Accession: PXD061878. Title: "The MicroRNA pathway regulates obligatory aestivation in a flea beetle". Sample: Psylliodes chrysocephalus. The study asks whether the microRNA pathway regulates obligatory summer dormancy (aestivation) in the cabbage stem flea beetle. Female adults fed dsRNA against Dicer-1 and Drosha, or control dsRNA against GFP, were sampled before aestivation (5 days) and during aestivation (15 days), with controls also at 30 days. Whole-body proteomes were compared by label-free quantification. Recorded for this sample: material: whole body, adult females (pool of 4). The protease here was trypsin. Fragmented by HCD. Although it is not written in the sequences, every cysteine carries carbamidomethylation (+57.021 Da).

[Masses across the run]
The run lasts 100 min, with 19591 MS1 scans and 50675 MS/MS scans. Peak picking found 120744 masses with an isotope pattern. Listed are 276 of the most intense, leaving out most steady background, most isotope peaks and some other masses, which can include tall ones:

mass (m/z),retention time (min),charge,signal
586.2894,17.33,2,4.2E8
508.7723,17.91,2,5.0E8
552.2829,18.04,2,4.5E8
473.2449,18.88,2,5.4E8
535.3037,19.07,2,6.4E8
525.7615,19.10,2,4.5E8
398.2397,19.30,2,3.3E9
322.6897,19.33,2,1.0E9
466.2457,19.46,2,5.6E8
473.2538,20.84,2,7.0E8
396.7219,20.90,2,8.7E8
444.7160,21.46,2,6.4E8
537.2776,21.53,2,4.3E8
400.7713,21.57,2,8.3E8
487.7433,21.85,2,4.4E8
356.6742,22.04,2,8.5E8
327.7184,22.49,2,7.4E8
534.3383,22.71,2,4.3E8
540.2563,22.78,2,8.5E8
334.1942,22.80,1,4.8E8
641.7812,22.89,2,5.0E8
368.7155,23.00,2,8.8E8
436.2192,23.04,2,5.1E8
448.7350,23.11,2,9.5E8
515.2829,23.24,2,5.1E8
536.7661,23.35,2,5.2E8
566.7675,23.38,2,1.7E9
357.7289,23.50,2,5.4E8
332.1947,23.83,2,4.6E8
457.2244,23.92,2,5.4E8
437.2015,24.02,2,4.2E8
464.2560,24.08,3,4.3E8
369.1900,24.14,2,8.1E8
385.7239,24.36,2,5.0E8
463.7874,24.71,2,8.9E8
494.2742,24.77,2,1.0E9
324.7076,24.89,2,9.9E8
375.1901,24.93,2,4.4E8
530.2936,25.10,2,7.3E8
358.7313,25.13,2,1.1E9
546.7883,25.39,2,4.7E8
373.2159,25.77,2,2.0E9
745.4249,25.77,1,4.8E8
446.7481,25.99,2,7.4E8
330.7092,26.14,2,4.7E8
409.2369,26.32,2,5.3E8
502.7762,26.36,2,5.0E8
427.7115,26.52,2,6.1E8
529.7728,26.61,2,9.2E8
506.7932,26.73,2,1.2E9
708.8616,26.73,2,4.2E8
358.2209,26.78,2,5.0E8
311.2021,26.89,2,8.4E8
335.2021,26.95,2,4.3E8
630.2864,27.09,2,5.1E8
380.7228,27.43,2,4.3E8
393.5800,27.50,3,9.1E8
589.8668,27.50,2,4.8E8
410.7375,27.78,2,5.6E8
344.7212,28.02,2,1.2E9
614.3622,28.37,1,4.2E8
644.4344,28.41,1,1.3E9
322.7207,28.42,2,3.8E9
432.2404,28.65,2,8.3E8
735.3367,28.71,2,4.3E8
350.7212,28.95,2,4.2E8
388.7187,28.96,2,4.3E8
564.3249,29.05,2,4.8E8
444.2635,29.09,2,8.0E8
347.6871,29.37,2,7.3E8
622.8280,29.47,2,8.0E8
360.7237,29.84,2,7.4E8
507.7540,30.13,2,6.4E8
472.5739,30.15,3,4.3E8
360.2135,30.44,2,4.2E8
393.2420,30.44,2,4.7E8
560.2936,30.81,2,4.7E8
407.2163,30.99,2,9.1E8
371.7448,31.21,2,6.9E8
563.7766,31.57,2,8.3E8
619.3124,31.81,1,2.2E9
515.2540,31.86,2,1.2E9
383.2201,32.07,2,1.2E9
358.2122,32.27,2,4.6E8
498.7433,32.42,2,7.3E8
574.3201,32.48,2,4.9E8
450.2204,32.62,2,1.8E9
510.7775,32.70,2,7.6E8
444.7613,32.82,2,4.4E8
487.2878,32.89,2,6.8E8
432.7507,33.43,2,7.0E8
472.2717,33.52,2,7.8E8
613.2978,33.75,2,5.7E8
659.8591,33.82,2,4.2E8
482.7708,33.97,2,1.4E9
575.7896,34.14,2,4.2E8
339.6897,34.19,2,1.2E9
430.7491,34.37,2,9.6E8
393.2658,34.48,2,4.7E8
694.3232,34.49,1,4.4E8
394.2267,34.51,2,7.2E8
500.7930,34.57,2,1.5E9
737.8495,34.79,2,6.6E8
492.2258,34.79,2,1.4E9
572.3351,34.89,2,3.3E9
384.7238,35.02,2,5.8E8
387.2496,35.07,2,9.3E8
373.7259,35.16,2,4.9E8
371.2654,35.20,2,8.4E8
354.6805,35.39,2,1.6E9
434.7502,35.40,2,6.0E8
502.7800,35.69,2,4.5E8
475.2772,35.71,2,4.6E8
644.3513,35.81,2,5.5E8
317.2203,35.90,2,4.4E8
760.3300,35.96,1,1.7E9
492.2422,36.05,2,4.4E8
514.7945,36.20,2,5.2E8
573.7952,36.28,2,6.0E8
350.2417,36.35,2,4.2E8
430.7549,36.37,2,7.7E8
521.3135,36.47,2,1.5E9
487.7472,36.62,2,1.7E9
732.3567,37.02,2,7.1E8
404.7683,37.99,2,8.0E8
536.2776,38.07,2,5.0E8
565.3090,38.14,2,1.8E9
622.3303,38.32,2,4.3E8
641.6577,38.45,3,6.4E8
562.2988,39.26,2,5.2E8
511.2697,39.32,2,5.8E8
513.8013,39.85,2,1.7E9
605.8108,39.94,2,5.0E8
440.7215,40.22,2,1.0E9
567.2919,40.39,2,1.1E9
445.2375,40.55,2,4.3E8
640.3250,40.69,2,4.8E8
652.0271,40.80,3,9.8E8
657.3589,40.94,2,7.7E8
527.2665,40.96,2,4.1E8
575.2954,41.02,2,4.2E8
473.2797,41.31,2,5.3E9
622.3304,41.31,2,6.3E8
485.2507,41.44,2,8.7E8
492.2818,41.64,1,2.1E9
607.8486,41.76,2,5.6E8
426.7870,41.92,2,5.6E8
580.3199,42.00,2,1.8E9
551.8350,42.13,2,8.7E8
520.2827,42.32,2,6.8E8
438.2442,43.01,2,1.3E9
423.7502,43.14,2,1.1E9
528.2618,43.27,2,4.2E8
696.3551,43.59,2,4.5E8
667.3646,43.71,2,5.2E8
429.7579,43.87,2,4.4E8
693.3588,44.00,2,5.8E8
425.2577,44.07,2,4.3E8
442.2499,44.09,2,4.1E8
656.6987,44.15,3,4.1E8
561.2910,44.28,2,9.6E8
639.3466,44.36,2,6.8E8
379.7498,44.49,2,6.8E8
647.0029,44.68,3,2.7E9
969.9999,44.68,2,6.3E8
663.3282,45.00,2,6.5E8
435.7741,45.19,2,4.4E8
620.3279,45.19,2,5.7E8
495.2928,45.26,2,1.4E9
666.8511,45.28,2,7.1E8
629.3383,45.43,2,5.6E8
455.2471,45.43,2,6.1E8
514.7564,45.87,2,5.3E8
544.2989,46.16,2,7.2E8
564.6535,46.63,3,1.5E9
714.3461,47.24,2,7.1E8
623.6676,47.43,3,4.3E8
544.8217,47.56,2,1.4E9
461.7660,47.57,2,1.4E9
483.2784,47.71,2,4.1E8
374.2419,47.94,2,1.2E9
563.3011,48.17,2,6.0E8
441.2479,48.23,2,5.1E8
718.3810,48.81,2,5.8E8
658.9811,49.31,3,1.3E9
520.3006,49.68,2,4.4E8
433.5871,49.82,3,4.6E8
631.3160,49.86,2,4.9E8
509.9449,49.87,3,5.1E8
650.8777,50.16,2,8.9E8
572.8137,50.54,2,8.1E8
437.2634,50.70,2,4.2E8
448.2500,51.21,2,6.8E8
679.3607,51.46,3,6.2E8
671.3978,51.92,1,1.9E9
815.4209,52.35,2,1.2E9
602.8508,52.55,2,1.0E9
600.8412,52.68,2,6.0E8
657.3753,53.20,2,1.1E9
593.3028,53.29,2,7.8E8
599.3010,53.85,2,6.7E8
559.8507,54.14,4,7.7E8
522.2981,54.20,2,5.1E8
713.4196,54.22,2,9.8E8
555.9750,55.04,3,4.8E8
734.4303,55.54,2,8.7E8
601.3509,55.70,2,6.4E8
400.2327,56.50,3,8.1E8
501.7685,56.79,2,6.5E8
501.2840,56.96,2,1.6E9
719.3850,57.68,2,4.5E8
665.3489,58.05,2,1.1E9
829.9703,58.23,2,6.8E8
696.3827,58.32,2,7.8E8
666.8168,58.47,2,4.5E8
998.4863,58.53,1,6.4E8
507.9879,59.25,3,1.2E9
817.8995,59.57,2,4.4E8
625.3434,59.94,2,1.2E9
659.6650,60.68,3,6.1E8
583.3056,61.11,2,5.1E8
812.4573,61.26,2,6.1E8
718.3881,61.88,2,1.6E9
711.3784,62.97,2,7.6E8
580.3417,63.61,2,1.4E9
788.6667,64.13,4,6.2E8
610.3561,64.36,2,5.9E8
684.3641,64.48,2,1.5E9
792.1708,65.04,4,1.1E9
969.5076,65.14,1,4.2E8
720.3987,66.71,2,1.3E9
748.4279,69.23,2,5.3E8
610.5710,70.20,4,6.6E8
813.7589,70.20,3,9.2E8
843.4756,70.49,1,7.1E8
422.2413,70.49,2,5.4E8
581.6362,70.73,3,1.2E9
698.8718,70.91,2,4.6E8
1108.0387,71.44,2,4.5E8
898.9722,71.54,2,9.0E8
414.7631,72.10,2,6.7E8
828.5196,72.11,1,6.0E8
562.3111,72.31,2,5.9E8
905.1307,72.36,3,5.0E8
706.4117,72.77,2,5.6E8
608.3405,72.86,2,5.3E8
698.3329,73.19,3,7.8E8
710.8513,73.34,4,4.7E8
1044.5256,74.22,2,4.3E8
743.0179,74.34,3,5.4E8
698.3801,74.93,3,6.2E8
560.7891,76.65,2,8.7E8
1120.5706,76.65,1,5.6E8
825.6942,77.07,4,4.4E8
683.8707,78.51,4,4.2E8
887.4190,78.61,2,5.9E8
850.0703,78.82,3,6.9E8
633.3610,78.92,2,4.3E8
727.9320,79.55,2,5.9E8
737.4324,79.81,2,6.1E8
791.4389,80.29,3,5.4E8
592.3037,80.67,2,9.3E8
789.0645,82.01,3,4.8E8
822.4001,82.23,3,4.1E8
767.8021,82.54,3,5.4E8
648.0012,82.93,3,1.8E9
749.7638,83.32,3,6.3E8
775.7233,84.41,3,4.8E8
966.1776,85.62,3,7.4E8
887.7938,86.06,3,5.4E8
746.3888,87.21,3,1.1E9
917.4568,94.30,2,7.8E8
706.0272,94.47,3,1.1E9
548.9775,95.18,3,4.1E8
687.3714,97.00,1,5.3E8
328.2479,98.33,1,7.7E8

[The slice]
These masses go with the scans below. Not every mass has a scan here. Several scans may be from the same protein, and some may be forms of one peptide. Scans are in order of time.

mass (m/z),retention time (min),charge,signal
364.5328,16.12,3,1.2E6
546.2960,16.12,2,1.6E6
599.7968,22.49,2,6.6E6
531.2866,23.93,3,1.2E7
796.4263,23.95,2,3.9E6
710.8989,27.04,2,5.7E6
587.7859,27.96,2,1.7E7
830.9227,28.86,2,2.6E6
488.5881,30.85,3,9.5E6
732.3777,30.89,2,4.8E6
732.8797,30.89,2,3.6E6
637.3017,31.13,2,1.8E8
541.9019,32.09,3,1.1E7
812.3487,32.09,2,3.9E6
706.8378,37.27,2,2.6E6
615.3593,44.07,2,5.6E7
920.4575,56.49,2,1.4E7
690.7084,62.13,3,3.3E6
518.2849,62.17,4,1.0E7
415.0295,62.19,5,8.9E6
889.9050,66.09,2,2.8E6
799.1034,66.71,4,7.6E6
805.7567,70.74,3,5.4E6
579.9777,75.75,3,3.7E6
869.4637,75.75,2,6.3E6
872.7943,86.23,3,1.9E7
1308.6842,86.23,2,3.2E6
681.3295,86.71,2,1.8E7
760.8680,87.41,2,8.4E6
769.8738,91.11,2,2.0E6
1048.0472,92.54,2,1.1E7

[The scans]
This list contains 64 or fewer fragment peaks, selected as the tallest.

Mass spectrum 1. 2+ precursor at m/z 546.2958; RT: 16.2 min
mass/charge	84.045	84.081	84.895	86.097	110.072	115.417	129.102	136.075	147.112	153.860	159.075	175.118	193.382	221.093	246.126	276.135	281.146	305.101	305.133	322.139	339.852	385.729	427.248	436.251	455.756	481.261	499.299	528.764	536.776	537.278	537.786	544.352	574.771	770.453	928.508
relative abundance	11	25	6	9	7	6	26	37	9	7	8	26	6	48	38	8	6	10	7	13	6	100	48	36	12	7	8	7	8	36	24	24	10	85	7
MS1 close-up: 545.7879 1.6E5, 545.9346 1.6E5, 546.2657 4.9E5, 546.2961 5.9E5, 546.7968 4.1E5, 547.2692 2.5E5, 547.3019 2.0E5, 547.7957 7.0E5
ID: YGTPEQLKR (prob. 0.95)
From: 1,4-alpha-glucan branching enzyme (PSYICH_LOCUS12677, A0A9P0GJT3)
Matched peaks: E-H2O immonium (84.045), K-NH3 immonium (84.081), L/I immonium (86.097), Y immonium (136.075), GT internal (159.075), y_1 (175.118), b_2 (221.093), b_3 (322.139), y_6++ (385.729), y_7-H2O++ (427.248), y_7++ (436.251), y_8-H2O++ (455.756), prec-NH3++ (537.786), y_4 (544.352), y_6 (770.453), y_8 (928.508)

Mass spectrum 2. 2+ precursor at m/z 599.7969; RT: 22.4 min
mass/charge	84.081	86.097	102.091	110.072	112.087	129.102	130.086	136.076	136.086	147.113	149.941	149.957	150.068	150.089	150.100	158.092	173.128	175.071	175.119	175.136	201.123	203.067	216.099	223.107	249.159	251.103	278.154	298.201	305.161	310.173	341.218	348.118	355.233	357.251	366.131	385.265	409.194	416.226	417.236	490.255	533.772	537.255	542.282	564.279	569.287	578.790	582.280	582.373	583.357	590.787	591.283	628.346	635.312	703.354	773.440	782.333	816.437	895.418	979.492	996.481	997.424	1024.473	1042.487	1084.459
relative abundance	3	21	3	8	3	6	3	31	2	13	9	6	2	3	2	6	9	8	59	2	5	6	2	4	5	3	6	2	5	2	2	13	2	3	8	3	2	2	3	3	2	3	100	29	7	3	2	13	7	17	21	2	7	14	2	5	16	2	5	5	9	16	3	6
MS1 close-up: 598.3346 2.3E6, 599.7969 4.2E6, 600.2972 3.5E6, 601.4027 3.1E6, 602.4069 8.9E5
ID: DSYLRPYER (prob. 0.98)
From: 1,4-alpha-glucan branching enzyme (PSYICH_LOCUS12677, A0A9P0GJT3)
Matched peaks: L/I immonium (86.097), R-NH3 immonium (112.087), Y immonium (136.076), y_1-NH3 (158.092), a_2 (175.071), y_1 (175.119), b_2 (203.067), SY-CO internal (223.107), SY internal (251.103), b_3-H2O (348.118), b_3 (366.131), y_6++ (417.236), y_7-NH3++ (490.255), y_8-NH3++ (533.772), y_8++ (542.282), y_4 (564.279), prec-H2O++ (590.787), prec-NH3++ (591.283), b_5 (635.312), y_5-NH3 (703.354), y_6-NH3 (816.437), y_7-NH3 (979.492), a_8 (996.481), b_8 (1024.473)

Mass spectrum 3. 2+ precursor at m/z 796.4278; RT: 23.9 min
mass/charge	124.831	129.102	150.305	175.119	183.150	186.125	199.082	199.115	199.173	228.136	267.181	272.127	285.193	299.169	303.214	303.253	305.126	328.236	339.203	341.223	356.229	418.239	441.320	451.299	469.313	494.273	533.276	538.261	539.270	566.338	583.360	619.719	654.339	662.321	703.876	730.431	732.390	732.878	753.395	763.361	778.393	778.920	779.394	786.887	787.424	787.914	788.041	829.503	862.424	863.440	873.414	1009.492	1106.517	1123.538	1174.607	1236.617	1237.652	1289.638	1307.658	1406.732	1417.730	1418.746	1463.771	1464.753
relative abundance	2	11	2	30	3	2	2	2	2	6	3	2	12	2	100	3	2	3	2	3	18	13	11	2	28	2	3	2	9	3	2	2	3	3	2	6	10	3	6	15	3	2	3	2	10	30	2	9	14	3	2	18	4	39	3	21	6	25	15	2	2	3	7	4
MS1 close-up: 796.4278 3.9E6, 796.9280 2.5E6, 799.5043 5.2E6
ID: KGVAINFVTEDDKR (prob. 0.99)
From: Eukaryotic initiation factor 4A (PSYICH_LOCUS13145, A0A9P0GLY0)
Matched peaks: y_1 (175.119), b_2 (186.125), IN internal (228.136), b_3-H2O (267.181), b_3 (285.193), y_2 (303.214), a_4 (328.236), b_4-NH3 (339.203), b_4 (356.229), y_3 (418.239), a_5 (441.320), b_5-H2O (451.299), b_5 (469.313), y_4 (533.276), b_6-NH3 (566.338), b_6 (583.360), y_11++ (654.339), y_5 (662.321), y_12++ (703.876), b_7 (730.431), y_13++ (732.390), y_6 (763.361), prec-H2O++ (787.424), prec-NH3++ (787.914), b_8 (829.503), y_7 (862.424), y_8 (1009.492), y_9-NH3 (1106.517), y_9 (1123.538), b_11 (1174.607), y_10 (1236.617), b_12 (1289.638), y_11 (1307.658), y_12 (1406.732), b_13 (1417.730), y_13 (1463.771)

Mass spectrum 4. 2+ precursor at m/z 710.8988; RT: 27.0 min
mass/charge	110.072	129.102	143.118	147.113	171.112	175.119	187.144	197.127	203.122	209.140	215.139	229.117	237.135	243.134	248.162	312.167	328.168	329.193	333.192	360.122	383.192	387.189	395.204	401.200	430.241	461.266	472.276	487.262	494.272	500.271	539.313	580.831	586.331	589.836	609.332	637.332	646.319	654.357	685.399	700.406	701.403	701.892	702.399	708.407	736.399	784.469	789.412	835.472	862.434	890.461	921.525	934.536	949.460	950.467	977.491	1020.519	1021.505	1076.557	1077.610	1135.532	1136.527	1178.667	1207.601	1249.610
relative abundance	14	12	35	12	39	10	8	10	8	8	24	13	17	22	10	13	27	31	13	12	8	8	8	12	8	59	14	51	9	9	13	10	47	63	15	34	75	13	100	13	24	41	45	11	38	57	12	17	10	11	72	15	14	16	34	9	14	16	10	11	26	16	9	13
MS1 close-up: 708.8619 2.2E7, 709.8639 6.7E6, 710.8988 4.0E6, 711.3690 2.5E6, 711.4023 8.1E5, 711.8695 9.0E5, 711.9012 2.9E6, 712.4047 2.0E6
ID: LETGVHVVVGTPGR (prob. 0.99)
From: Eukaryotic initiation factor 4A (PSYICH_LOCUS13145, A0A9P0GLY0)
Matched peaks: H immonium (110.072), y_1 (175.119), VH-CO internal (209.140), a_2 (215.139), VH internal (237.135), b_2 (243.134), y_3-NH3 (312.167), y_3 (329.193), b_4-H2O (383.192), ETGV internal (387.189), TGVH internal (395.204), b_4 (401.200), y_4 (430.241), y_9++ (461.266), a_5 (472.276), y_5 (487.262), b_5 (500.271), y_11++ (539.313), y_12-H2O++ (580.831), y_6 (586.331), y_12++ (589.836), a_6 (609.332), b_6 (637.332), y_13++ (654.357), y_7 (685.399), prec-H2O++ (701.892), prec-H2O++ M+1 (702.399), a_7 (708.407), b_7 (736.399), y_8 (784.469), b_8 (835.472), y_9 (921.525), b_9 (934.536), y_11 (1077.610), y_12 (1178.667)

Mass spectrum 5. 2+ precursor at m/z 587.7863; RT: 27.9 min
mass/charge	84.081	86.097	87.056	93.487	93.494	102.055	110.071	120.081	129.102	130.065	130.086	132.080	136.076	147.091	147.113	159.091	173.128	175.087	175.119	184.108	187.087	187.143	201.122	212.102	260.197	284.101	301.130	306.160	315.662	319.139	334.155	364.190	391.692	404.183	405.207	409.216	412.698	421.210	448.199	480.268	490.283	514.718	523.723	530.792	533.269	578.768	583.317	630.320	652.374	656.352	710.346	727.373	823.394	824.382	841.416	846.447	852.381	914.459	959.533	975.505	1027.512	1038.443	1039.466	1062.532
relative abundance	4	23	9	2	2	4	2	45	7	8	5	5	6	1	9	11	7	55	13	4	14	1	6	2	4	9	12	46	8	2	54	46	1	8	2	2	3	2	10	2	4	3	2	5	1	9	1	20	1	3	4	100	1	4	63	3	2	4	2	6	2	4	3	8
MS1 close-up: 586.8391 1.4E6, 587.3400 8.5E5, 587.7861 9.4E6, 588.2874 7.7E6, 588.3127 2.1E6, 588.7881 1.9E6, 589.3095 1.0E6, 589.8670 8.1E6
ID: FWNPPQTER (prob. 0.99)
From: 1,4-alpha-glucan branching enzyme (PSYICH_LOCUS12677, A0A9P0GJT3)
Matched peaks: N immonium (87.056), E immonium (102.055), F immonium (120.081), W immonium (159.091), y_1 (175.119), NP-CO internal (184.108), NP internal (212.102), WN internal (301.130), a_2 (306.160), y_5++ (315.662), b_2 (334.155), y_6++ (364.190), y_3 (405.207), y_7-NH3++ (412.698), y_7++ (421.210), b_3 (448.199), y_4 (533.269), y_5 (630.320), y_6-NH3 (710.346), y_6 (727.373), y_7-NH3 (824.382), y_7 (841.416)

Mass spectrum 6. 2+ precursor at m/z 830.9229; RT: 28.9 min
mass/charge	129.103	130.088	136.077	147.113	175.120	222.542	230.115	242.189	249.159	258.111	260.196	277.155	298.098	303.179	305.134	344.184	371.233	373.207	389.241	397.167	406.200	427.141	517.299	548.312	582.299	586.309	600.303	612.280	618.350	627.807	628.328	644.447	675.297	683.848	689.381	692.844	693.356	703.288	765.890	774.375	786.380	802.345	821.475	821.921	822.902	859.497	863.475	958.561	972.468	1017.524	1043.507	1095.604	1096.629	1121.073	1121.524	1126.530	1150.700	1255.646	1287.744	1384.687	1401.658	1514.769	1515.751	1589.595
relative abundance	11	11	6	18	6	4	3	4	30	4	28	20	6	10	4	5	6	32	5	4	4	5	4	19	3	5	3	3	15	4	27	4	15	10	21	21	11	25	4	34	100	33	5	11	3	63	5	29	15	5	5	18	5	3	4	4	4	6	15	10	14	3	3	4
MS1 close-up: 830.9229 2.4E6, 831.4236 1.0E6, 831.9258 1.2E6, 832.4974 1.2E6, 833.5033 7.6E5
ID: IYECHVGIATQELK (prob. 0.99)
From: 1,4-alpha-glucan branching enzyme (PSYICH_LOCUS12677, A0A9P0GJT3)
Matched peaks: y_1-H2O (129.103), y_1-NH3 (130.088), Y immonium (136.077), y_1 (147.113), TQ internal (230.115), y_2-H2O (242.189), a_2 (249.159), QE internal (258.111), y_2 (260.196), b_2 (277.155), CH internal (298.098), y_3-H2O (371.233), y_3 (389.241), CHV internal (397.167), b_3 (406.200), ECH internal (427.141), y_4 (517.299), y_10++ (548.312), y_5 (618.350), b_11-H2O++ (627.807), y_11++ (628.328), a_5 (675.297), y_12-H2O++ (683.848), y_6 (689.381), y_12++ (692.844), b_5 (703.288), y_13++ (774.375), b_6 (802.345), prec-H2O++ (821.921), y_8 (859.497), y_9 (958.561), b_8 (972.468), b_9 (1043.507), y_10 (1095.604), b_10-H2O (1126.530), y_11 (1255.646), y_12 (1384.687), b_12 (1401.658)

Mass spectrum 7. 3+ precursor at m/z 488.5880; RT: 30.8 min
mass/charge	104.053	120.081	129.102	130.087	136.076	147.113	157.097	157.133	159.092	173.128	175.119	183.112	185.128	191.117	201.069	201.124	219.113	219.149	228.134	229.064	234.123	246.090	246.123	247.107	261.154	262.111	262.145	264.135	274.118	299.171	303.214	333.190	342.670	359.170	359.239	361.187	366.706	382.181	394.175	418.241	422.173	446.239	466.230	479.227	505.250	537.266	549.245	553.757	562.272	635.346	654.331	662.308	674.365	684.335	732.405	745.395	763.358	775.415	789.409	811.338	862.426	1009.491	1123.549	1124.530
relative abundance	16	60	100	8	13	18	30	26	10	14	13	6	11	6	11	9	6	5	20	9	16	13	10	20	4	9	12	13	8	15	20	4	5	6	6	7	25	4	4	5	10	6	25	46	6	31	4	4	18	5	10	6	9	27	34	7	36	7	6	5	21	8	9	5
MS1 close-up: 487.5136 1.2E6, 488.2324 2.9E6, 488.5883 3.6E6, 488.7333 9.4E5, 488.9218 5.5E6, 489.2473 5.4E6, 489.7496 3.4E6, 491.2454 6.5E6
Against scan 3, the neutral mass is about 128.10 Da lighter. Recurring here: scan 3's y_1, y_2, y_3, y_5, y_6, y_7, y_8 and y_11++. Moved by the same mass: scan 3's b_3 to 157.097 (b_2 here), b_4 to 228.134 (b_3 here).
ID: GVAINFVTEDDKR (prob. 0.99)
From: Eukaryotic initiation factor 4A (PSYICH_LOCUS13145, A0A9P0GLY0)
Matched peaks: F immonium (120.081), a_2 (129.102), b_2 (157.097), y_1 (175.119), b_3 (228.134), AIN internal (299.171), y_2 (303.214), NFV internal (361.187), y_6++ (382.181), y_3 (418.241), AINF internal (446.239), y_8++ (505.250), y_9-NH3++ (553.757), y_9++ (562.272), y_11++ (654.331), y_5 (662.308), y_6 (763.358), y_7 (862.426), y_8 (1009.491)

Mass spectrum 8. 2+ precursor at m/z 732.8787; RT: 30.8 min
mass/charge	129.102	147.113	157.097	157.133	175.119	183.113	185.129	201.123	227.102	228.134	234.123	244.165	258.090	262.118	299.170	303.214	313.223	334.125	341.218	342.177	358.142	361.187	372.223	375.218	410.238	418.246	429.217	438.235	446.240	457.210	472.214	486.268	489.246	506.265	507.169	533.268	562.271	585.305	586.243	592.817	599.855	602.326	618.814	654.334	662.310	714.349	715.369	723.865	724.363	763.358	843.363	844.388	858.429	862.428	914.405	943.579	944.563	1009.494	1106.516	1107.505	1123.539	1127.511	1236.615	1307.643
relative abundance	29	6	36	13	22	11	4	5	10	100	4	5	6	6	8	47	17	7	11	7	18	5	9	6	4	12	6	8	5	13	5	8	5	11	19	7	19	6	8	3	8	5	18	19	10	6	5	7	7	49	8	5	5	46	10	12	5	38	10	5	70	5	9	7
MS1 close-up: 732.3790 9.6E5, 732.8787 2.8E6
ID: GVAINFVTEDDKR as its M+1 isotope (prob. 0.99)
From: Eukaryotic initiation factor 4A (PSYICH_LOCUS13145, A0A9P0GLY0)
Matched peaks: a_2 (129.102), b_2 (157.097), AI-CO internal (157.133), y_1 (175.119), VT-H2O internal (183.113), AI internal (185.129), VT internal (201.123), b_3 (228.134), NF-CO internal (234.123), NF internal (262.118), AIN internal (299.170), y_2 (303.214), a_4 (313.223), b_4 (341.218), NFV internal (361.187), b_5-NH3 (438.235), AINF internal (446.240), y_4 (533.268), y_9++ (562.271), b_6-NH3 (585.305), b_6 (602.326), y_10++ (618.814), y_11++ (654.334), y_5 (662.310), prec-NH3++ (723.865), prec-NH3++ M+1 (724.363), y_6 (763.358), y_7 (862.428), y_8 (1009.494), y_9-NH3 (1106.516), y_9 (1123.539), y_10 (1236.615)

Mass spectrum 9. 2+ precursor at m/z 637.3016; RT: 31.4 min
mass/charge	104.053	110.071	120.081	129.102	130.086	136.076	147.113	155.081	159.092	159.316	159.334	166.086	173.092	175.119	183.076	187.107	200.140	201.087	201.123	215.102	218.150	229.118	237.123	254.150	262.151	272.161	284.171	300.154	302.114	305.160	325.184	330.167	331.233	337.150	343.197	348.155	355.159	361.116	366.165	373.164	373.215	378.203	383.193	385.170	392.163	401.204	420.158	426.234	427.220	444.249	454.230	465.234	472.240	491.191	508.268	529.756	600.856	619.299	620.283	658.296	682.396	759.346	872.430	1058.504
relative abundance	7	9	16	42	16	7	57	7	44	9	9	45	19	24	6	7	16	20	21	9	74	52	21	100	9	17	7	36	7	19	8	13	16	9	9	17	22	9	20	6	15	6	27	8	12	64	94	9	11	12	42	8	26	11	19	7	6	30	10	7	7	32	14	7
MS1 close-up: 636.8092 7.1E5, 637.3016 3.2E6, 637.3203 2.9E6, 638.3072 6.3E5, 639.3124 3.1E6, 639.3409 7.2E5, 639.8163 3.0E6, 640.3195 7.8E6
ID: VDWLTENMHK as its M+1 isotope (prob. 0.75)
From: Eukaryotic initiation factor 4A (PSYICH_LOCUS13145, A0A9P0GLY0), if the peptide is right
Matched peaks: M immonium (104.053), H immonium (110.071), y_1-H2O (129.102), y_1-NH3 (130.086), y_1 (147.113), W immonium (159.092), a_2 (187.107), b_2 (215.102), y_2 (284.171), y_8++ (529.756), y_5 (658.296), y_6 (759.346), y_7 (872.430), y_8 (1058.504)

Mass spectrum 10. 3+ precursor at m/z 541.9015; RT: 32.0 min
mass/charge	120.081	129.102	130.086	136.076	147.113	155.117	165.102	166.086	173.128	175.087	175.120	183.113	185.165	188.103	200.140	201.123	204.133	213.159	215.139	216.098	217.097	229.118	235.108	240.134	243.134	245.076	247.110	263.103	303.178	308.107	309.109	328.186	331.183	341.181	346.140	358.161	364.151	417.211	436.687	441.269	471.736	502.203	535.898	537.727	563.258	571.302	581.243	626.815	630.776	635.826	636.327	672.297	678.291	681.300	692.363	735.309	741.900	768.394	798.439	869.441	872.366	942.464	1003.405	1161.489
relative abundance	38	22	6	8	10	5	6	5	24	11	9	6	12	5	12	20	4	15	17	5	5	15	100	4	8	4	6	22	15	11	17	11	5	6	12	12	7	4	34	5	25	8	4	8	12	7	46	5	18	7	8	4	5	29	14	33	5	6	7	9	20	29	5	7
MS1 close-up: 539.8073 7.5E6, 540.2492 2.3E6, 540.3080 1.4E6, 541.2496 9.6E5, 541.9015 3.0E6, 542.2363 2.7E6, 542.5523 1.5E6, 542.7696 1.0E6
ID: DFTVSAMHGDMEQR (prob. 0.99)
From: Eukaryotic initiation factor 4A (PSYICH_LOCUS13145, A0A9P0GLY0)
Matched peaks: F immonium (120.081), TV-CO internal (173.128), y_1 (175.120), TV-H2O internal (183.113), TV internal (201.123), a_2 (235.108), b_2 (263.103), y_2 (303.178), b_3-H2O (346.140), b_3 (364.151), y_7++ (436.687), y_8++ (502.203), prec-H2O+++ (535.898), y_9++ (537.727), y_4 (563.258), y_10++ (581.243), y_11++ (630.776), y_12-H2O++ (672.297), y_5 (678.291), y_12++ (681.300), y_6 (735.309), y_7 (872.366), y_8 (1003.405), y_10 (1161.489)

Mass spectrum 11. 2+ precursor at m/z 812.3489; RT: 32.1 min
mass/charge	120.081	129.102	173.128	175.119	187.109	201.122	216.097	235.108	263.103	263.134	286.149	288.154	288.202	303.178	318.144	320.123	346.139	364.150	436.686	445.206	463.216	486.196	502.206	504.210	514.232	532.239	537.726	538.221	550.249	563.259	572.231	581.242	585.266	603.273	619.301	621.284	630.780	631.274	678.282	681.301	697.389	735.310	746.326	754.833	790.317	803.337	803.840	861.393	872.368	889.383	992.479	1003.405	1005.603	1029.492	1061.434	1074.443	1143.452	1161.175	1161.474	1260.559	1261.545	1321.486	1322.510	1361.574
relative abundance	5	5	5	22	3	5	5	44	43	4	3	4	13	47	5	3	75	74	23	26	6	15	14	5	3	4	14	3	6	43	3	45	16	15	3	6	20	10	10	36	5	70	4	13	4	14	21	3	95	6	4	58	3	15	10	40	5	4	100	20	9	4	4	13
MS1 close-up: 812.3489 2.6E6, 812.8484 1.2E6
Same neutral mass as scan 10, at another charge and at about the same time. Recurring here: that scan's y_7++, y_8, y_8++, y_9++, y_10, y_10++, y_11++ and y_12++.
ID: DFTVSAMHGDMEQR (prob. 0.99)
From: Eukaryotic initiation factor 4A (PSYICH_LOCUS13145, A0A9P0GLY0)
Matched peaks: F immonium (120.081), TV-CO internal (173.128), y_1 (175.119), VS internal (187.109), TV internal (201.122), a_2 (235.108), b_2 (263.103), y_2-NH3 (286.149), TVS internal (288.154), y_2 (303.178), b_3-H2O (346.139), b_3 (364.150), y_7++ (436.686), b_4 (463.216), y_8++ (502.206), b_5-H2O (532.239), y_9++ (537.726), b_5 (550.249), y_4 (563.259), y_10-H2O++ (572.231), y_10++ (581.242), b_6-H2O (603.273), b_6 (621.284), y_11++ (630.780), y_5 (678.282), y_12++ (681.301), y_6 (735.310), y_13-NH3++ (746.326), y_13++ (754.833), prec-H2O++ (803.337), prec-NH3++ (803.840), a_8 (861.393), y_7 (872.368), b_8 (889.383), y_8 (1003.405), b_10 (1061.434), y_9 (1074.443), y_10-H2O (1143.452), y_10 (1161.474), y_11 (1260.559), y_12 (1361.574)

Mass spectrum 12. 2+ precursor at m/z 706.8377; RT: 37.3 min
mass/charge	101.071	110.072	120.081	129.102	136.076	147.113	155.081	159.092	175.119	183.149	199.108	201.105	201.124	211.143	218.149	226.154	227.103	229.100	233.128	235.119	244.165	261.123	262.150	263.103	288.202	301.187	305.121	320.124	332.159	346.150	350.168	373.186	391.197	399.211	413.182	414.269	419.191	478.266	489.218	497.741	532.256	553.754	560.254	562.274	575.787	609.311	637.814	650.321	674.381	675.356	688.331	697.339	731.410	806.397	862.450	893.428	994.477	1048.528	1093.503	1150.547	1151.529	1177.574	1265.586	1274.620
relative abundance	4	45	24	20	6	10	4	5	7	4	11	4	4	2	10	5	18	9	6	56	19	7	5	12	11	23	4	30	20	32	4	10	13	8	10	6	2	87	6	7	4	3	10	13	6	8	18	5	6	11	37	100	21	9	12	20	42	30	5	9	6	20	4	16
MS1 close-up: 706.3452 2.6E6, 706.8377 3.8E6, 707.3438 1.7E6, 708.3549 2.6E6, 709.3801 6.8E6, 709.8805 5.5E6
ID: FDGVTSMLYHSR (prob. 0.99)
From: 1,4-alpha-glucan branching enzyme (PSYICH_LOCUS12677, A0A9P0GJT3)
Matched peaks: H immonium (110.072), F immonium (120.081), Y immonium (136.076), y_1 (175.119), y_2 (262.150), b_2 (263.103), b_3 (320.124), a_4 (391.197), y_3 (399.211), b_4 (419.191), y_8++ (497.741), y_4 (562.274), y_10++ (575.787), y_5 (675.356), y_6 (806.397), y_7 (893.428), y_8 (994.477), b_10 (1151.529), y_11 (1265.586)

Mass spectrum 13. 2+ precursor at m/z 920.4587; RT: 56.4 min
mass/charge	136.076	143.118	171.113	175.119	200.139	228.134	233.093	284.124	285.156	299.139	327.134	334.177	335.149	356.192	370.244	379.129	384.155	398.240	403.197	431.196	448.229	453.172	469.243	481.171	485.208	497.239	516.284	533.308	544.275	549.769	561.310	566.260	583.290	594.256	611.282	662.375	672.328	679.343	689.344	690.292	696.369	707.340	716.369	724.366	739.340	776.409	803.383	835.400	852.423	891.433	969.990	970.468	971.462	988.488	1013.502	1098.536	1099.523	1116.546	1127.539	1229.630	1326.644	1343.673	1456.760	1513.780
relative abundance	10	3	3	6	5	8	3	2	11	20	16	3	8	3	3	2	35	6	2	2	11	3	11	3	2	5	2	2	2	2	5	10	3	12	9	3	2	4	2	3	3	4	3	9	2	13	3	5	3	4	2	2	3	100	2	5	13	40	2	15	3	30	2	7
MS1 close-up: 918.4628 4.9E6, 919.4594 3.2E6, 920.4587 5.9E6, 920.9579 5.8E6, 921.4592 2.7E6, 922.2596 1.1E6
ID: YYGINIQPDNTIICR (prob. 0.99)
From: 1,4-alpha-glucan branching enzyme (PSYICH_LOCUS12677, A0A9P0GJT3)
Matched peaks: Y immonium (136.076), GI-CO internal (143.118), GI internal (171.113), y_1 (175.119), IN-CO internal (200.139), IN internal (228.134), GIN internal (285.156), a_2 (299.139), b_2 (327.134), YGI internal (334.177), y_2 (335.149), NIQ internal (356.192), b_3 (384.155), GINI internal (398.240), y_3 (448.229), a_4 (469.243), b_4 (497.239), y_9-H2O++ (549.769), a_5 (583.290), b_5-NH3 (594.256), b_5 (611.282), a_6 (696.369), b_6-NH3 (707.340), b_6 (724.366), y_6 (776.409), b_7-NH3 (835.400), b_7 (852.423), y_7 (891.433), y_8-H2O (970.468), y_8-NH3 (971.462), y_8 (988.488), y_9-H2O (1098.536), y_9-NH3 (1099.523), y_9 (1116.546), y_10 (1229.630), y_11-NH3 (1326.644), y_11 (1343.673), y_12 (1456.760), y_13 (1513.780)

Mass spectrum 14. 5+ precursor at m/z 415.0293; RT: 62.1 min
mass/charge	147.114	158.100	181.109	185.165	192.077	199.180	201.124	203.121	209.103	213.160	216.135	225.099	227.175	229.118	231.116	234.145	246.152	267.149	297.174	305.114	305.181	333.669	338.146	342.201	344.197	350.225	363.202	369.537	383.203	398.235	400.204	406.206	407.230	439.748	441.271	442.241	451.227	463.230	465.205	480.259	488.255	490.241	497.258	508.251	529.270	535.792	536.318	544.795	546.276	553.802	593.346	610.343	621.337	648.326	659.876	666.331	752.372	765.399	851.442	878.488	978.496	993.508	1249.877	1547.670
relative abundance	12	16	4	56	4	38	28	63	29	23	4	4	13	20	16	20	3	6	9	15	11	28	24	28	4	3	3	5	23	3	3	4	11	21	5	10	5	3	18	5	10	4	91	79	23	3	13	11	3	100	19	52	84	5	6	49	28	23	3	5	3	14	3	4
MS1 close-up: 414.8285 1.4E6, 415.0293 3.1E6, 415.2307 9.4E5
ID: AHELGLMVLLDIVHSHASK as its M+1 isotope (prob. 0.99)
From: 1,4-alpha-glucan branching enzyme (PSYICH_LOCUS12677, A0A9P0GJT3)
Matched peaks: y_1 (147.114), a_2 (181.109), VL-CO internal (185.165), LL-CO internal (199.180), LD-CO internal (201.124), MV-CO internal (203.121), b_2 (209.103), VL internal (213.160), y_2-H2O (216.135), HS internal (225.099), LL internal (227.175), LD internal (229.118), MV internal (231.116), y_2 (234.145), y_3 (305.181), y_6++ (333.669), b_3 (338.146), LLD internal (342.201), LMV internal (344.197), y_10+++ (369.537), y_7++ (383.203), y_11+++ (407.230), y_8++ (439.748), VLLD internal (441.271), y_4 (442.241), b_4 (451.227), a_5 (480.259), y_9-H2O++ (488.255), b_5-H2O (490.241), y_9++ (497.258), b_5 (508.251), y_5 (529.270), y_10-H2O++ (544.795), y_10++ (553.802), y_11++ (610.343), b_6 (621.337), y_6-H2O (648.326), y_12++ (659.876), y_6 (666.331), b_7 (752.372), y_7 (765.399), b_8 (851.442), y_8 (878.488), y_9 (993.508)

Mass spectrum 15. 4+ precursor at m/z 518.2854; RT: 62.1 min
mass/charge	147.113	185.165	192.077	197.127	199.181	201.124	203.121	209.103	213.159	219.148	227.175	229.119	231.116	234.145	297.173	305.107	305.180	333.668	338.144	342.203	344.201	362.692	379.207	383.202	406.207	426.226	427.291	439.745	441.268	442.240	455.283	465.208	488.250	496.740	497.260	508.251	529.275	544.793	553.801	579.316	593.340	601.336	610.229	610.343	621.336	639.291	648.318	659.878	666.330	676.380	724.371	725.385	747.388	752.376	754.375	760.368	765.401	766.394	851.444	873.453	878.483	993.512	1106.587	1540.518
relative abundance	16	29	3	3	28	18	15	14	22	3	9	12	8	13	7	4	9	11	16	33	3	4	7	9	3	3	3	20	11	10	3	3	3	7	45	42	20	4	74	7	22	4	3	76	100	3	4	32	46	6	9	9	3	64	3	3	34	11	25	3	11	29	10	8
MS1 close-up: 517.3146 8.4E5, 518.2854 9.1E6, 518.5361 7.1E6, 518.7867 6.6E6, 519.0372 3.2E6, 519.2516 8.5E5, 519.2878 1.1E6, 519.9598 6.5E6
ID: AHELGLMVLLDIVHSHASK (prob. 0.99)
From: 1,4-alpha-glucan branching enzyme (PSYICH_LOCUS12677, A0A9P0GJT3)
Matched peaks: y_1 (147.113), VL-CO internal (185.165), LL-CO internal (199.181), LD-CO internal (201.124), MV-CO internal (203.121), b_2 (209.103), VL internal (213.159), LL internal (227.175), LD internal (229.119), MV internal (231.116), y_2 (234.145), y_3 (305.180), y_6++ (333.668), b_3 (338.144), LLD internal (342.203), LMV internal (344.201), y_7++ (383.202), b_8++ (426.226), y_8++ (439.745), VLLD internal (441.268), y_4 (442.240), LLDI internal (455.283), y_9-H2O++ (488.250), y_9++ (497.260), b_5 (508.251), y_5 (529.275), y_10-H2O++ (544.793), y_10++ (553.801), a_6 (593.340), y_11-H2O++ (601.336), y_11++ (610.343), b_6 (621.336), y_6-H2O (648.318), y_12++ (659.878), y_6 (666.330), y_7-H2O (747.388), b_7 (752.376), y_7 (765.401), b_8 (851.444), y_8 (878.483), y_9 (993.512), y_10 (1106.587)

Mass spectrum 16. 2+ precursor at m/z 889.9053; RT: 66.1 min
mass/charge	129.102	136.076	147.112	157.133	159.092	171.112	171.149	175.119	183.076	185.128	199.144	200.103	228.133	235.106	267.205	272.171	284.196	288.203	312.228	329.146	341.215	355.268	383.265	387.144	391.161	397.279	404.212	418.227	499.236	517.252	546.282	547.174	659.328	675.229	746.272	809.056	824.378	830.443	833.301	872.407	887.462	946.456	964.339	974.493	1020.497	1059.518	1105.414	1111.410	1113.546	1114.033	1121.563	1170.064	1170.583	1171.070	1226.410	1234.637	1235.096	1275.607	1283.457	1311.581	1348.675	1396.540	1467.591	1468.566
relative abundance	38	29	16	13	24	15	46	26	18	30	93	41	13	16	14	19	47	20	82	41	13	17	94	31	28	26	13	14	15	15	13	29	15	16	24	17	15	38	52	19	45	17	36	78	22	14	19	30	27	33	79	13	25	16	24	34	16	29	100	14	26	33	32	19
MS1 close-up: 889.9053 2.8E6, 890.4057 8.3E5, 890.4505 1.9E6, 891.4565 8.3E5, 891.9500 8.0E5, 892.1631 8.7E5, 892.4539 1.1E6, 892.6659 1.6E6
ID: VVIALGDFMSAQCHAC (prob. 0.99)
From: Eukaryotic initiation factor 4A (PSYICH_LOCUS13145, A0A9P0GLY0)
Matched peaks: a_2 (171.149), b_2 (199.144), VIA internal (284.196), b_3 (312.228), a_4 (355.268), b_4 (383.265), y_3 (387.144), VIAL internal (397.279), y_4 (547.174), y_5 (675.229), y_6 (746.272), y_7 (833.301), y_8 (964.339), y_9 (1111.410), y_11 (1283.457), y_12 (1396.540), y_13 (1467.591)

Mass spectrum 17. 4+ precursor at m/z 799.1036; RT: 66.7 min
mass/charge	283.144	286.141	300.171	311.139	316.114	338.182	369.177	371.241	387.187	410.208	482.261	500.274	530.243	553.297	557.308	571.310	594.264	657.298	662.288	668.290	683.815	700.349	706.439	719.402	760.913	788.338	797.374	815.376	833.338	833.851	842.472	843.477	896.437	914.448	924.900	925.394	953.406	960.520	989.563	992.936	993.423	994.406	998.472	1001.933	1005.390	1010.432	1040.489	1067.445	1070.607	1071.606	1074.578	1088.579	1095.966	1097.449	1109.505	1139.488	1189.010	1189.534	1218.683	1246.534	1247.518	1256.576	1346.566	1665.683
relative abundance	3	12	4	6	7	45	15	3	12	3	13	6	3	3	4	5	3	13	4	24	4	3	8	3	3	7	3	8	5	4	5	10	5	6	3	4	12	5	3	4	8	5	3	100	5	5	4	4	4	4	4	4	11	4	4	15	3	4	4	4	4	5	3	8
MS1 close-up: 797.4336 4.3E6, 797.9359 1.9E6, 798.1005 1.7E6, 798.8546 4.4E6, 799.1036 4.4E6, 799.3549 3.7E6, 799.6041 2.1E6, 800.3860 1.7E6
ID: DAVTIAEDVSGMPGTCRPVTEGCMGFDYR as its M+2 isotope (prob. 0.99)
From: 1,4-alpha-glucan branching enzyme (PSYICH_LOCUS12677, A0A9P0GJT3)
Matched peaks: b_3 (286.141), AED internal (316.114), y_2 (338.182), b_4-H2O (369.177), b_4 (387.187), b_5-H2O (482.261), b_5 (500.274), b_6-H2O (553.297), b_6 (571.310), y_5 (657.298), y_17+++ (668.290), b_7 (700.349), y_6 (788.338), b_8-H2O (797.374), b_8 (815.376), b_9-H2O (896.437), b_9 (914.448), y_15++ (924.900), y_15++ M+1 (925.394), y_16++ (953.406), y_17-H2O++ (992.936), y_17-NH3++ (993.423), y_17++ (1001.933), y_8 (1005.390), b_11-H2O (1040.489), y_18++ (1067.445), y_19++ (1095.966), y_20++ (1139.488), y_21++ (1189.010), b_12 (1189.534), y_22++ (1246.534), y_24++ (1346.566)

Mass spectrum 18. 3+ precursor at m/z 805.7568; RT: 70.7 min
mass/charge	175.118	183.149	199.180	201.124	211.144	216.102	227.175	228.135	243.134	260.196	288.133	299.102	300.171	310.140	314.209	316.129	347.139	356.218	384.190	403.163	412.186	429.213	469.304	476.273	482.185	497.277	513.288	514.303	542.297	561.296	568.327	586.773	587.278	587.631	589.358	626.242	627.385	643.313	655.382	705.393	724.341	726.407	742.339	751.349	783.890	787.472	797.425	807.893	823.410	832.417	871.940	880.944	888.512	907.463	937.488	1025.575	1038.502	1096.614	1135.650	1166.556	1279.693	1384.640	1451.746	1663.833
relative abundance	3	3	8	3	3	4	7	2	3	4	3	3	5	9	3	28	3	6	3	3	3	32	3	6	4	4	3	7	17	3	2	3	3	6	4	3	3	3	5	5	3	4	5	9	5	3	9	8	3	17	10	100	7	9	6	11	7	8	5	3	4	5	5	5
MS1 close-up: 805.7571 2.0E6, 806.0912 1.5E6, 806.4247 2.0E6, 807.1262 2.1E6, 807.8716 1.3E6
ID: WELILPPN(+0.98)GDGSPAIQHLSEIK (prob. 0.98)
From: 1,4-alpha-glucan branching enzyme (PSYICH_LOCUS12677, A0A9P0GJT3)
Matched peaks: LP-CO internal (183.149), LI-CO internal (199.180), LS internal (201.124), LP internal (211.144), LI internal (227.175), EL internal (243.134), y_2 (260.196), a_2 (288.133), PPN(+0.98) internal (310.140), b_2 (316.129), ELI internal (356.218), b_3 (429.213), ELIL internal (469.304), y_4 (476.273), PPN(+0.98)GD internal (482.185), a_4 (514.303), b_4 (542.297), y_10++ (568.327), y_5 (589.358), a_5 (627.385), b_5 (655.382), y_6 (726.407), y_15++ (783.890), y_16-H2O++ (823.410), y_16++ (832.417), y_17-H2O++ (871.940), y_17++ (880.944), y_18++ (937.488), y_10 (1135.650), y_12 (1279.693), y_14 (1451.746), y_16 (1663.833)

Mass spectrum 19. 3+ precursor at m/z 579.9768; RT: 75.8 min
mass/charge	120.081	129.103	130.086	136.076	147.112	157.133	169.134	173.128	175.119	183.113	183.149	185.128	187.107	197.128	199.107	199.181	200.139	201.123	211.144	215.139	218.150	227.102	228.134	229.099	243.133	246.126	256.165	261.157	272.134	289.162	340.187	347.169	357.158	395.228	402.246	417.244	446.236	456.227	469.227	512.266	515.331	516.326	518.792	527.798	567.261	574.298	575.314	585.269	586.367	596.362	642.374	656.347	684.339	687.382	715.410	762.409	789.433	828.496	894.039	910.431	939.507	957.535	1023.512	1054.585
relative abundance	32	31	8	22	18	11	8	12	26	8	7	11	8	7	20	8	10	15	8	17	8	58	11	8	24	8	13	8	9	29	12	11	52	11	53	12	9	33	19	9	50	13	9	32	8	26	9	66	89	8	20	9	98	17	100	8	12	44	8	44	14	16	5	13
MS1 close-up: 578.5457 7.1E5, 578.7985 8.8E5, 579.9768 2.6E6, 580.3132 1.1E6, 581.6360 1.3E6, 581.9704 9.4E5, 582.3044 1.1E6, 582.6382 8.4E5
ID: PMQVEVPEIEALLNR (prob. 0.99)
From: 1,4-alpha-glucan branching enzyme (PSYICH_LOCUS12677, A0A9P0GJT3)
Matched peaks: AL-CO internal (157.133), VP-CO internal (169.134), y_1 (175.119), AL internal (185.128), VP internal (197.128), PE-CO internal (199.107), QV-CO internal (200.139), EI-CO internal (215.139), PE internal (227.102), QV internal (228.134), b_2 (229.099), EI internal (243.133), y_2-NH3 (272.134), y_2 (289.162), PEI internal (340.187), b_3 (357.158), y_3 (402.246), b_4 (456.227), PEIE internal (469.227), y_4 (515.331), y_9-H2O++ (518.792), y_9++ (527.798), b_5-H2O (567.261), prec-NH3+++ (574.298), b_5 (585.269), y_5 (586.367), a_6 (656.347), b_6 (684.339), y_6 (715.410), y_7 (828.496), b_8 (910.431), y_8 (957.535), b_9 (1023.512), y_9 (1054.585)

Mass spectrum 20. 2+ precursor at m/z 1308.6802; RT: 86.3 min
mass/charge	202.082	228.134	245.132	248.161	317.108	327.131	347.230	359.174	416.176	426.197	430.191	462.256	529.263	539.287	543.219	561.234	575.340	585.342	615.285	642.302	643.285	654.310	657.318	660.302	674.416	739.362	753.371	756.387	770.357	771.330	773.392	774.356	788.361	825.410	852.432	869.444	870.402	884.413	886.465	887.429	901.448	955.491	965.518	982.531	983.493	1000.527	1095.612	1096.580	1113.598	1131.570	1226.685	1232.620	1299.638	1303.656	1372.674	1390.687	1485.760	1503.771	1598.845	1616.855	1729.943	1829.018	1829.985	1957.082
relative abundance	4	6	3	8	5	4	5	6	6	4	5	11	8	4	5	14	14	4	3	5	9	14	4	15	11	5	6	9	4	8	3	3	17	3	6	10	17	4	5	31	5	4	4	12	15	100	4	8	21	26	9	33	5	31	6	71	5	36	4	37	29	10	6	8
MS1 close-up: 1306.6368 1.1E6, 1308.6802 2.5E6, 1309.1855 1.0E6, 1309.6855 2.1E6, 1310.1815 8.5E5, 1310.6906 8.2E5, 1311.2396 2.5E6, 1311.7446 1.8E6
ID: MLNSDVQVILLSATMPNDVLDVTK (prob. 0.99)
From: Eukaryotic initiation factor 4A (PSYICH_LOCUS13145, A0A9P0GLY0)
Matched peaks: NS internal (202.082), LN internal (228.134), b_2 (245.132), y_2 (248.161), NSD internal (317.108), PND internal (327.131), y_3 (347.230), b_3 (359.174), NSDV internal (416.176), PNDV internal (426.197), LNSD internal (430.191), y_4 (462.256), PNDVL internal (539.287), b_5-H2O (543.219), b_5 (561.234), y_5 (575.340), PNDVLD internal (654.310), b_6 (660.302), b_7-H2O (770.357), b_7-NH3 (771.330), b_7 (788.361), b_8-NH3 (870.402), b_8 (887.429), b_9-NH3 (983.493), b_10-NH3 (1096.580), b_10 (1113.598), y_10 (1131.570), b_11 (1226.685), y_11 (1232.620), y_12 (1303.656), y_13-H2O (1372.674), y_13 (1390.687), y_14-H2O (1485.760), y_14 (1503.771), y_16 (1729.943), y_17 (1829.018), y_18 (1957.082)

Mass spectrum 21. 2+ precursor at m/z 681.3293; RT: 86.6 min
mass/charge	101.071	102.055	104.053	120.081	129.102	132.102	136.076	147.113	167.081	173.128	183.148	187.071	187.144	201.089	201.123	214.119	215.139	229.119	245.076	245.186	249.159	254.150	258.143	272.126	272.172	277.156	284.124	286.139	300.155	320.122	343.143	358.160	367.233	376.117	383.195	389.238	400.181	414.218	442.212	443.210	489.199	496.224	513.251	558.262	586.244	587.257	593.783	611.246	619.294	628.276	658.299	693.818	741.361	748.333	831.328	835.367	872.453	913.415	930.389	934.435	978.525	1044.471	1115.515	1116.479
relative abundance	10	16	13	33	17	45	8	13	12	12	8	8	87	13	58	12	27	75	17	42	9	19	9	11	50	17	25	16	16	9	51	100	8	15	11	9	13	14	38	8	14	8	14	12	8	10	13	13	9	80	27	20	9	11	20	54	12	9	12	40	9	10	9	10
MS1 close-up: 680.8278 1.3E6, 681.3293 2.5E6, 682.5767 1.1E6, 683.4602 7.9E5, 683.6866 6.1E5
ID: IDEMPMNVADLI as its M+1 isotope (prob. 0.99)
From: Eukaryotic initiation factor 4A (PSYICH_LOCUS13145, A0A9P0GLY0)
Matched peaks: E immonium (102.055), M immonium (104.053), y_1 (132.102), a_2 (201.123), b_2 (229.119), y_2 (245.186), VAD internal (286.139), ADL internal (300.155), PMN internal (343.143), b_3 (358.160), DEM internal (376.117), NVAD internal (400.181), PMNV internal (442.212), b_4 (489.199), PMNVA internal (513.251), a_5 (558.262), b_5 (586.244), PMNVAD internal (628.276), b_7 (831.328), y_8 (872.453), b_8 (930.389), y_10-NH3 (1115.515), b_10 (1116.479)

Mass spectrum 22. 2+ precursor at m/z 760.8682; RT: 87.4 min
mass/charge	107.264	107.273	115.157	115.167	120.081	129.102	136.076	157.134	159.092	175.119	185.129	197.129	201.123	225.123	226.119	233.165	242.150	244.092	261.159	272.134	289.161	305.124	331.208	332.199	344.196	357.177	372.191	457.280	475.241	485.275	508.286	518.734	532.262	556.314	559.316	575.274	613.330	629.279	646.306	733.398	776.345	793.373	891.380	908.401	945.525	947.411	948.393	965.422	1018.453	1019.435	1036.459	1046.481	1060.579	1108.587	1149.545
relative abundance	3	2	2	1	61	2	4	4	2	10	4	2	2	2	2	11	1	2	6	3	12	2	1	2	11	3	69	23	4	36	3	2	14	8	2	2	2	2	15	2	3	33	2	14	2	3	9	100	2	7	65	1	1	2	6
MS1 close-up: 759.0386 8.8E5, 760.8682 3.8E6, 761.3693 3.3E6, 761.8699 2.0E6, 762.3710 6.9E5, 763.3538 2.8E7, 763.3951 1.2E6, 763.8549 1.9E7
ID: (-17.03)-QLFLAGDFNGWNR (prob. 0.99)
From: 1,4-alpha-glucan branching enzyme (PSYICH_LOCUS12677, A0A9P0GJT3)
Matched peaks: F immonium (120.081), LA-CO internal (157.134), W immonium (159.092), y_1 (175.119), LA internal (185.129), a_2 (197.129), b_2 (225.123), LF-CO internal (233.165), LAG internal (242.150), AGD internal (244.092), LF internal (261.159), y_2-NH3 (272.134), y_2 (289.161), FLA internal (332.199), a_3 (344.196), LAGD internal (357.177), b_3 (372.191), a_4 (457.280), y_3 (475.241), b_4 (485.275), y_9++ (518.734), y_4 (532.262), b_5 (556.314), y_10++ (575.274), b_6 (613.330), y_5-NH3 (629.279), y_5 (646.306), y_6-NH3 (776.345), y_6 (793.373), y_7-NH3 (891.380), y_7 (908.401), y_8-H2O (947.411), y_8-NH3 (948.393), y_8 (965.422), y_9-H2O (1018.453), y_9-NH3 (1019.435), y_9 (1036.459), y_10 (1149.545)

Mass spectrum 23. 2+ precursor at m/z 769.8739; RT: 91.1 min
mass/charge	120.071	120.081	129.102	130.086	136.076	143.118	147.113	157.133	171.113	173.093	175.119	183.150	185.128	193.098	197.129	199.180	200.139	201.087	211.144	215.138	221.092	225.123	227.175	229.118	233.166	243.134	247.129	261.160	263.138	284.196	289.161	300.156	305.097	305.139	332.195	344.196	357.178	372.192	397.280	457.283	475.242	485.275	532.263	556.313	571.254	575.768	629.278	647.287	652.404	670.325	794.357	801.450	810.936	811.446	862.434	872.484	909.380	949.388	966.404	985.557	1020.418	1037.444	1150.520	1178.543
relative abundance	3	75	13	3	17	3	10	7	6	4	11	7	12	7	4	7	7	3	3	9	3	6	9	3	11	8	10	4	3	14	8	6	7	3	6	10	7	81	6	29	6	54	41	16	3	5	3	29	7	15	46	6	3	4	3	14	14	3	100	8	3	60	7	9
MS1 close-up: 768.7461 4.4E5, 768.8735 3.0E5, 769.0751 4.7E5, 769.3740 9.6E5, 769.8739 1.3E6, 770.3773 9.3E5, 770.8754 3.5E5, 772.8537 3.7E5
Relative to scan 22, the neutral mass is about 18.01 Da heavier. The peaks in common include that scan's y_1, y_2, y_3 and y_4.
ID: QLFLAGDFN(+0.98)GWNR (prob. 0.99)
From: 1,4-alpha-glucan branching enzyme (PSYICH_LOCUS12677, A0A9P0GJT3)
Matched peaks: F immonium (120.081), LA-CO internal (157.133), y_1 (175.119), LA internal (185.128), b_2-NH3 (225.123), LF-CO internal (233.166), LF internal (261.160), y_2 (289.161), FLA internal (332.195), LAGD internal (357.178), b_3-NH3 (372.192), y_3 (475.242), b_4-NH3 (485.275), y_4 (532.263), b_5-NH3 (556.313), y_10++ (575.768), y_5 (647.287), y_6 (794.357), y_7 (909.380), y_8-NH3 (949.388), y_8 (966.404), y_9-NH3 (1020.418), y_9 (1037.444), y_10 (1150.520)

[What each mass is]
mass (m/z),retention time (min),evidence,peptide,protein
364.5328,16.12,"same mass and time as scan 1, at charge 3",YGTPEQLKR,"1,4-alpha-glucan branching enzyme (A0A9P0GJT3)"
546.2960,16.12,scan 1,YGTPEQLKR,"1,4-alpha-glucan branching enzyme (A0A9P0GJT3)"
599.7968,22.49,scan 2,DSYLRPYER,"1,4-alpha-glucan branching enzyme (A0A9P0GJT3)"
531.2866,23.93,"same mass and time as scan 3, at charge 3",KGVAINFVTEDDKR,Eukaryotic initiation factor 4A (A0A9P0GLY0)
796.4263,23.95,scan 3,KGVAINFVTEDDKR,Eukaryotic initiation factor 4A (A0A9P0GLY0)
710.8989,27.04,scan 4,LETGVHVVVGTPGR,Eukaryotic initiation factor 4A (A0A9P0GLY0)
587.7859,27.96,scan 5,FWNPPQTER,"1,4-alpha-glucan branching enzyme (A0A9P0GJT3)"
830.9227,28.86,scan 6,IYECHVGIATQELK,"1,4-alpha-glucan branching enzyme (A0A9P0GJT3)"
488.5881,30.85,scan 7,GVAINFVTEDDKR,Eukaryotic initiation factor 4A (A0A9P0GLY0)
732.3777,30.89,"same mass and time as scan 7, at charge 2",GVAINFVTEDDKR,Eukaryotic initiation factor 4A (A0A9P0GLY0)
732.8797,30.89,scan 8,GVAINFVTEDDKR as its M+1 isotope,Eukaryotic initiation factor 4A (A0A9P0GLY0)
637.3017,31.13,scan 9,VDWLTENMHK as its M+1 isotope (uncertain),"Eukaryotic initiation factor 4A (A0A9P0GLY0), if the peptide is right"
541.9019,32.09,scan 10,DFTVSAMHGDMEQR,Eukaryotic initiation factor 4A (A0A9P0GLY0)
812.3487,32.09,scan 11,DFTVSAMHGDMEQR,Eukaryotic initiation factor 4A (A0A9P0GLY0)
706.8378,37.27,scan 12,FDGVTSMLYHSR,"1,4-alpha-glucan branching enzyme (A0A9P0GJT3)"
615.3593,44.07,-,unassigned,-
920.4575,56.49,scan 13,YYGINIQPDNTIICR,"1,4-alpha-glucan branching enzyme (A0A9P0GJT3)"
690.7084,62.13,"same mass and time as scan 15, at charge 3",AHELGLMVLLDIVHSHASK,"1,4-alpha-glucan branching enzyme (A0A9P0GJT3)"
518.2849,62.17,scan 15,AHELGLMVLLDIVHSHASK,"1,4-alpha-glucan branching enzyme (A0A9P0GJT3)"
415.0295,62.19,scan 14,AHELGLMVLLDIVHSHASK as its M+1 isotope,"1,4-alpha-glucan branching enzyme (A0A9P0GJT3)"
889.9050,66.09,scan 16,VVIALGDFMSAQCHAC,Eukaryotic initiation factor 4A (A0A9P0GLY0)
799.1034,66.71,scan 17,DAVTIAEDVSGMPGTCRPVTEGCMGFDYR as its M+2 isotope,"1,4-alpha-glucan branching enzyme (A0A9P0GJT3)"
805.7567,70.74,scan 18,WELILPPN(+0.98)GDGSPAIQHLSEIK,"1,4-alpha-glucan branching enzyme (A0A9P0GJT3)"
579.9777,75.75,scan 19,PMQVEVPEIEALLNR,"1,4-alpha-glucan branching enzyme (A0A9P0GJT3)"
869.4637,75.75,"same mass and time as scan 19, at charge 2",PMQVEVPEIEALLNR,"1,4-alpha-glucan branching enzyme (A0A9P0GJT3)"
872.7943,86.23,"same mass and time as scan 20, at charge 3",MLNSDVQVILLSATMPNDVLDVTK,Eukaryotic initiation factor 4A (A0A9P0GLY0)
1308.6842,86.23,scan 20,MLNSDVQVILLSATMPNDVLDVTK,Eukaryotic initiation factor 4A (A0A9P0GLY0)
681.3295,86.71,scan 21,IDEMPMNVADLI as its M+1 isotope,Eukaryotic initiation factor 4A (A0A9P0GLY0)
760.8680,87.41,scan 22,(-17.03)-QLFLAGDFNGWNR,"1,4-alpha-glucan branching enzyme (A0A9P0GJT3)"
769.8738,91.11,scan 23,QLFLAGDFN(+0.98)GWNR,"1,4-alpha-glucan branching enzyme (A0A9P0GJT3)"
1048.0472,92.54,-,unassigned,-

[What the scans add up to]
- Scans 1, 2, 5, 6, 12, 13, 14, 15, 17, 18, 19, 22 and 23: 11 peptides of 1,4-alpha-glucan branching enzyme (PSYICH_LOCUS12677, A0A9P0GJT3). These scans cover residues 10-33, 65-79, 87-99, 112-133, 169-177, 193-206, 257-265, 270-288, 350-361 and 400-428 of its 692 residues.
- Scans 3, 4, 7, 8, 10, 11, 16, 20 and 21: 7 peptides of Eukaryotic initiation factor 4A (PSYICH_LOCUS13145, A0A9P0GLY0). These scans cover residues 134-149, 162-175, 216-239, 310-323, 383-396 and 409-420 of its 420 residues. Scan 9 may belong here too.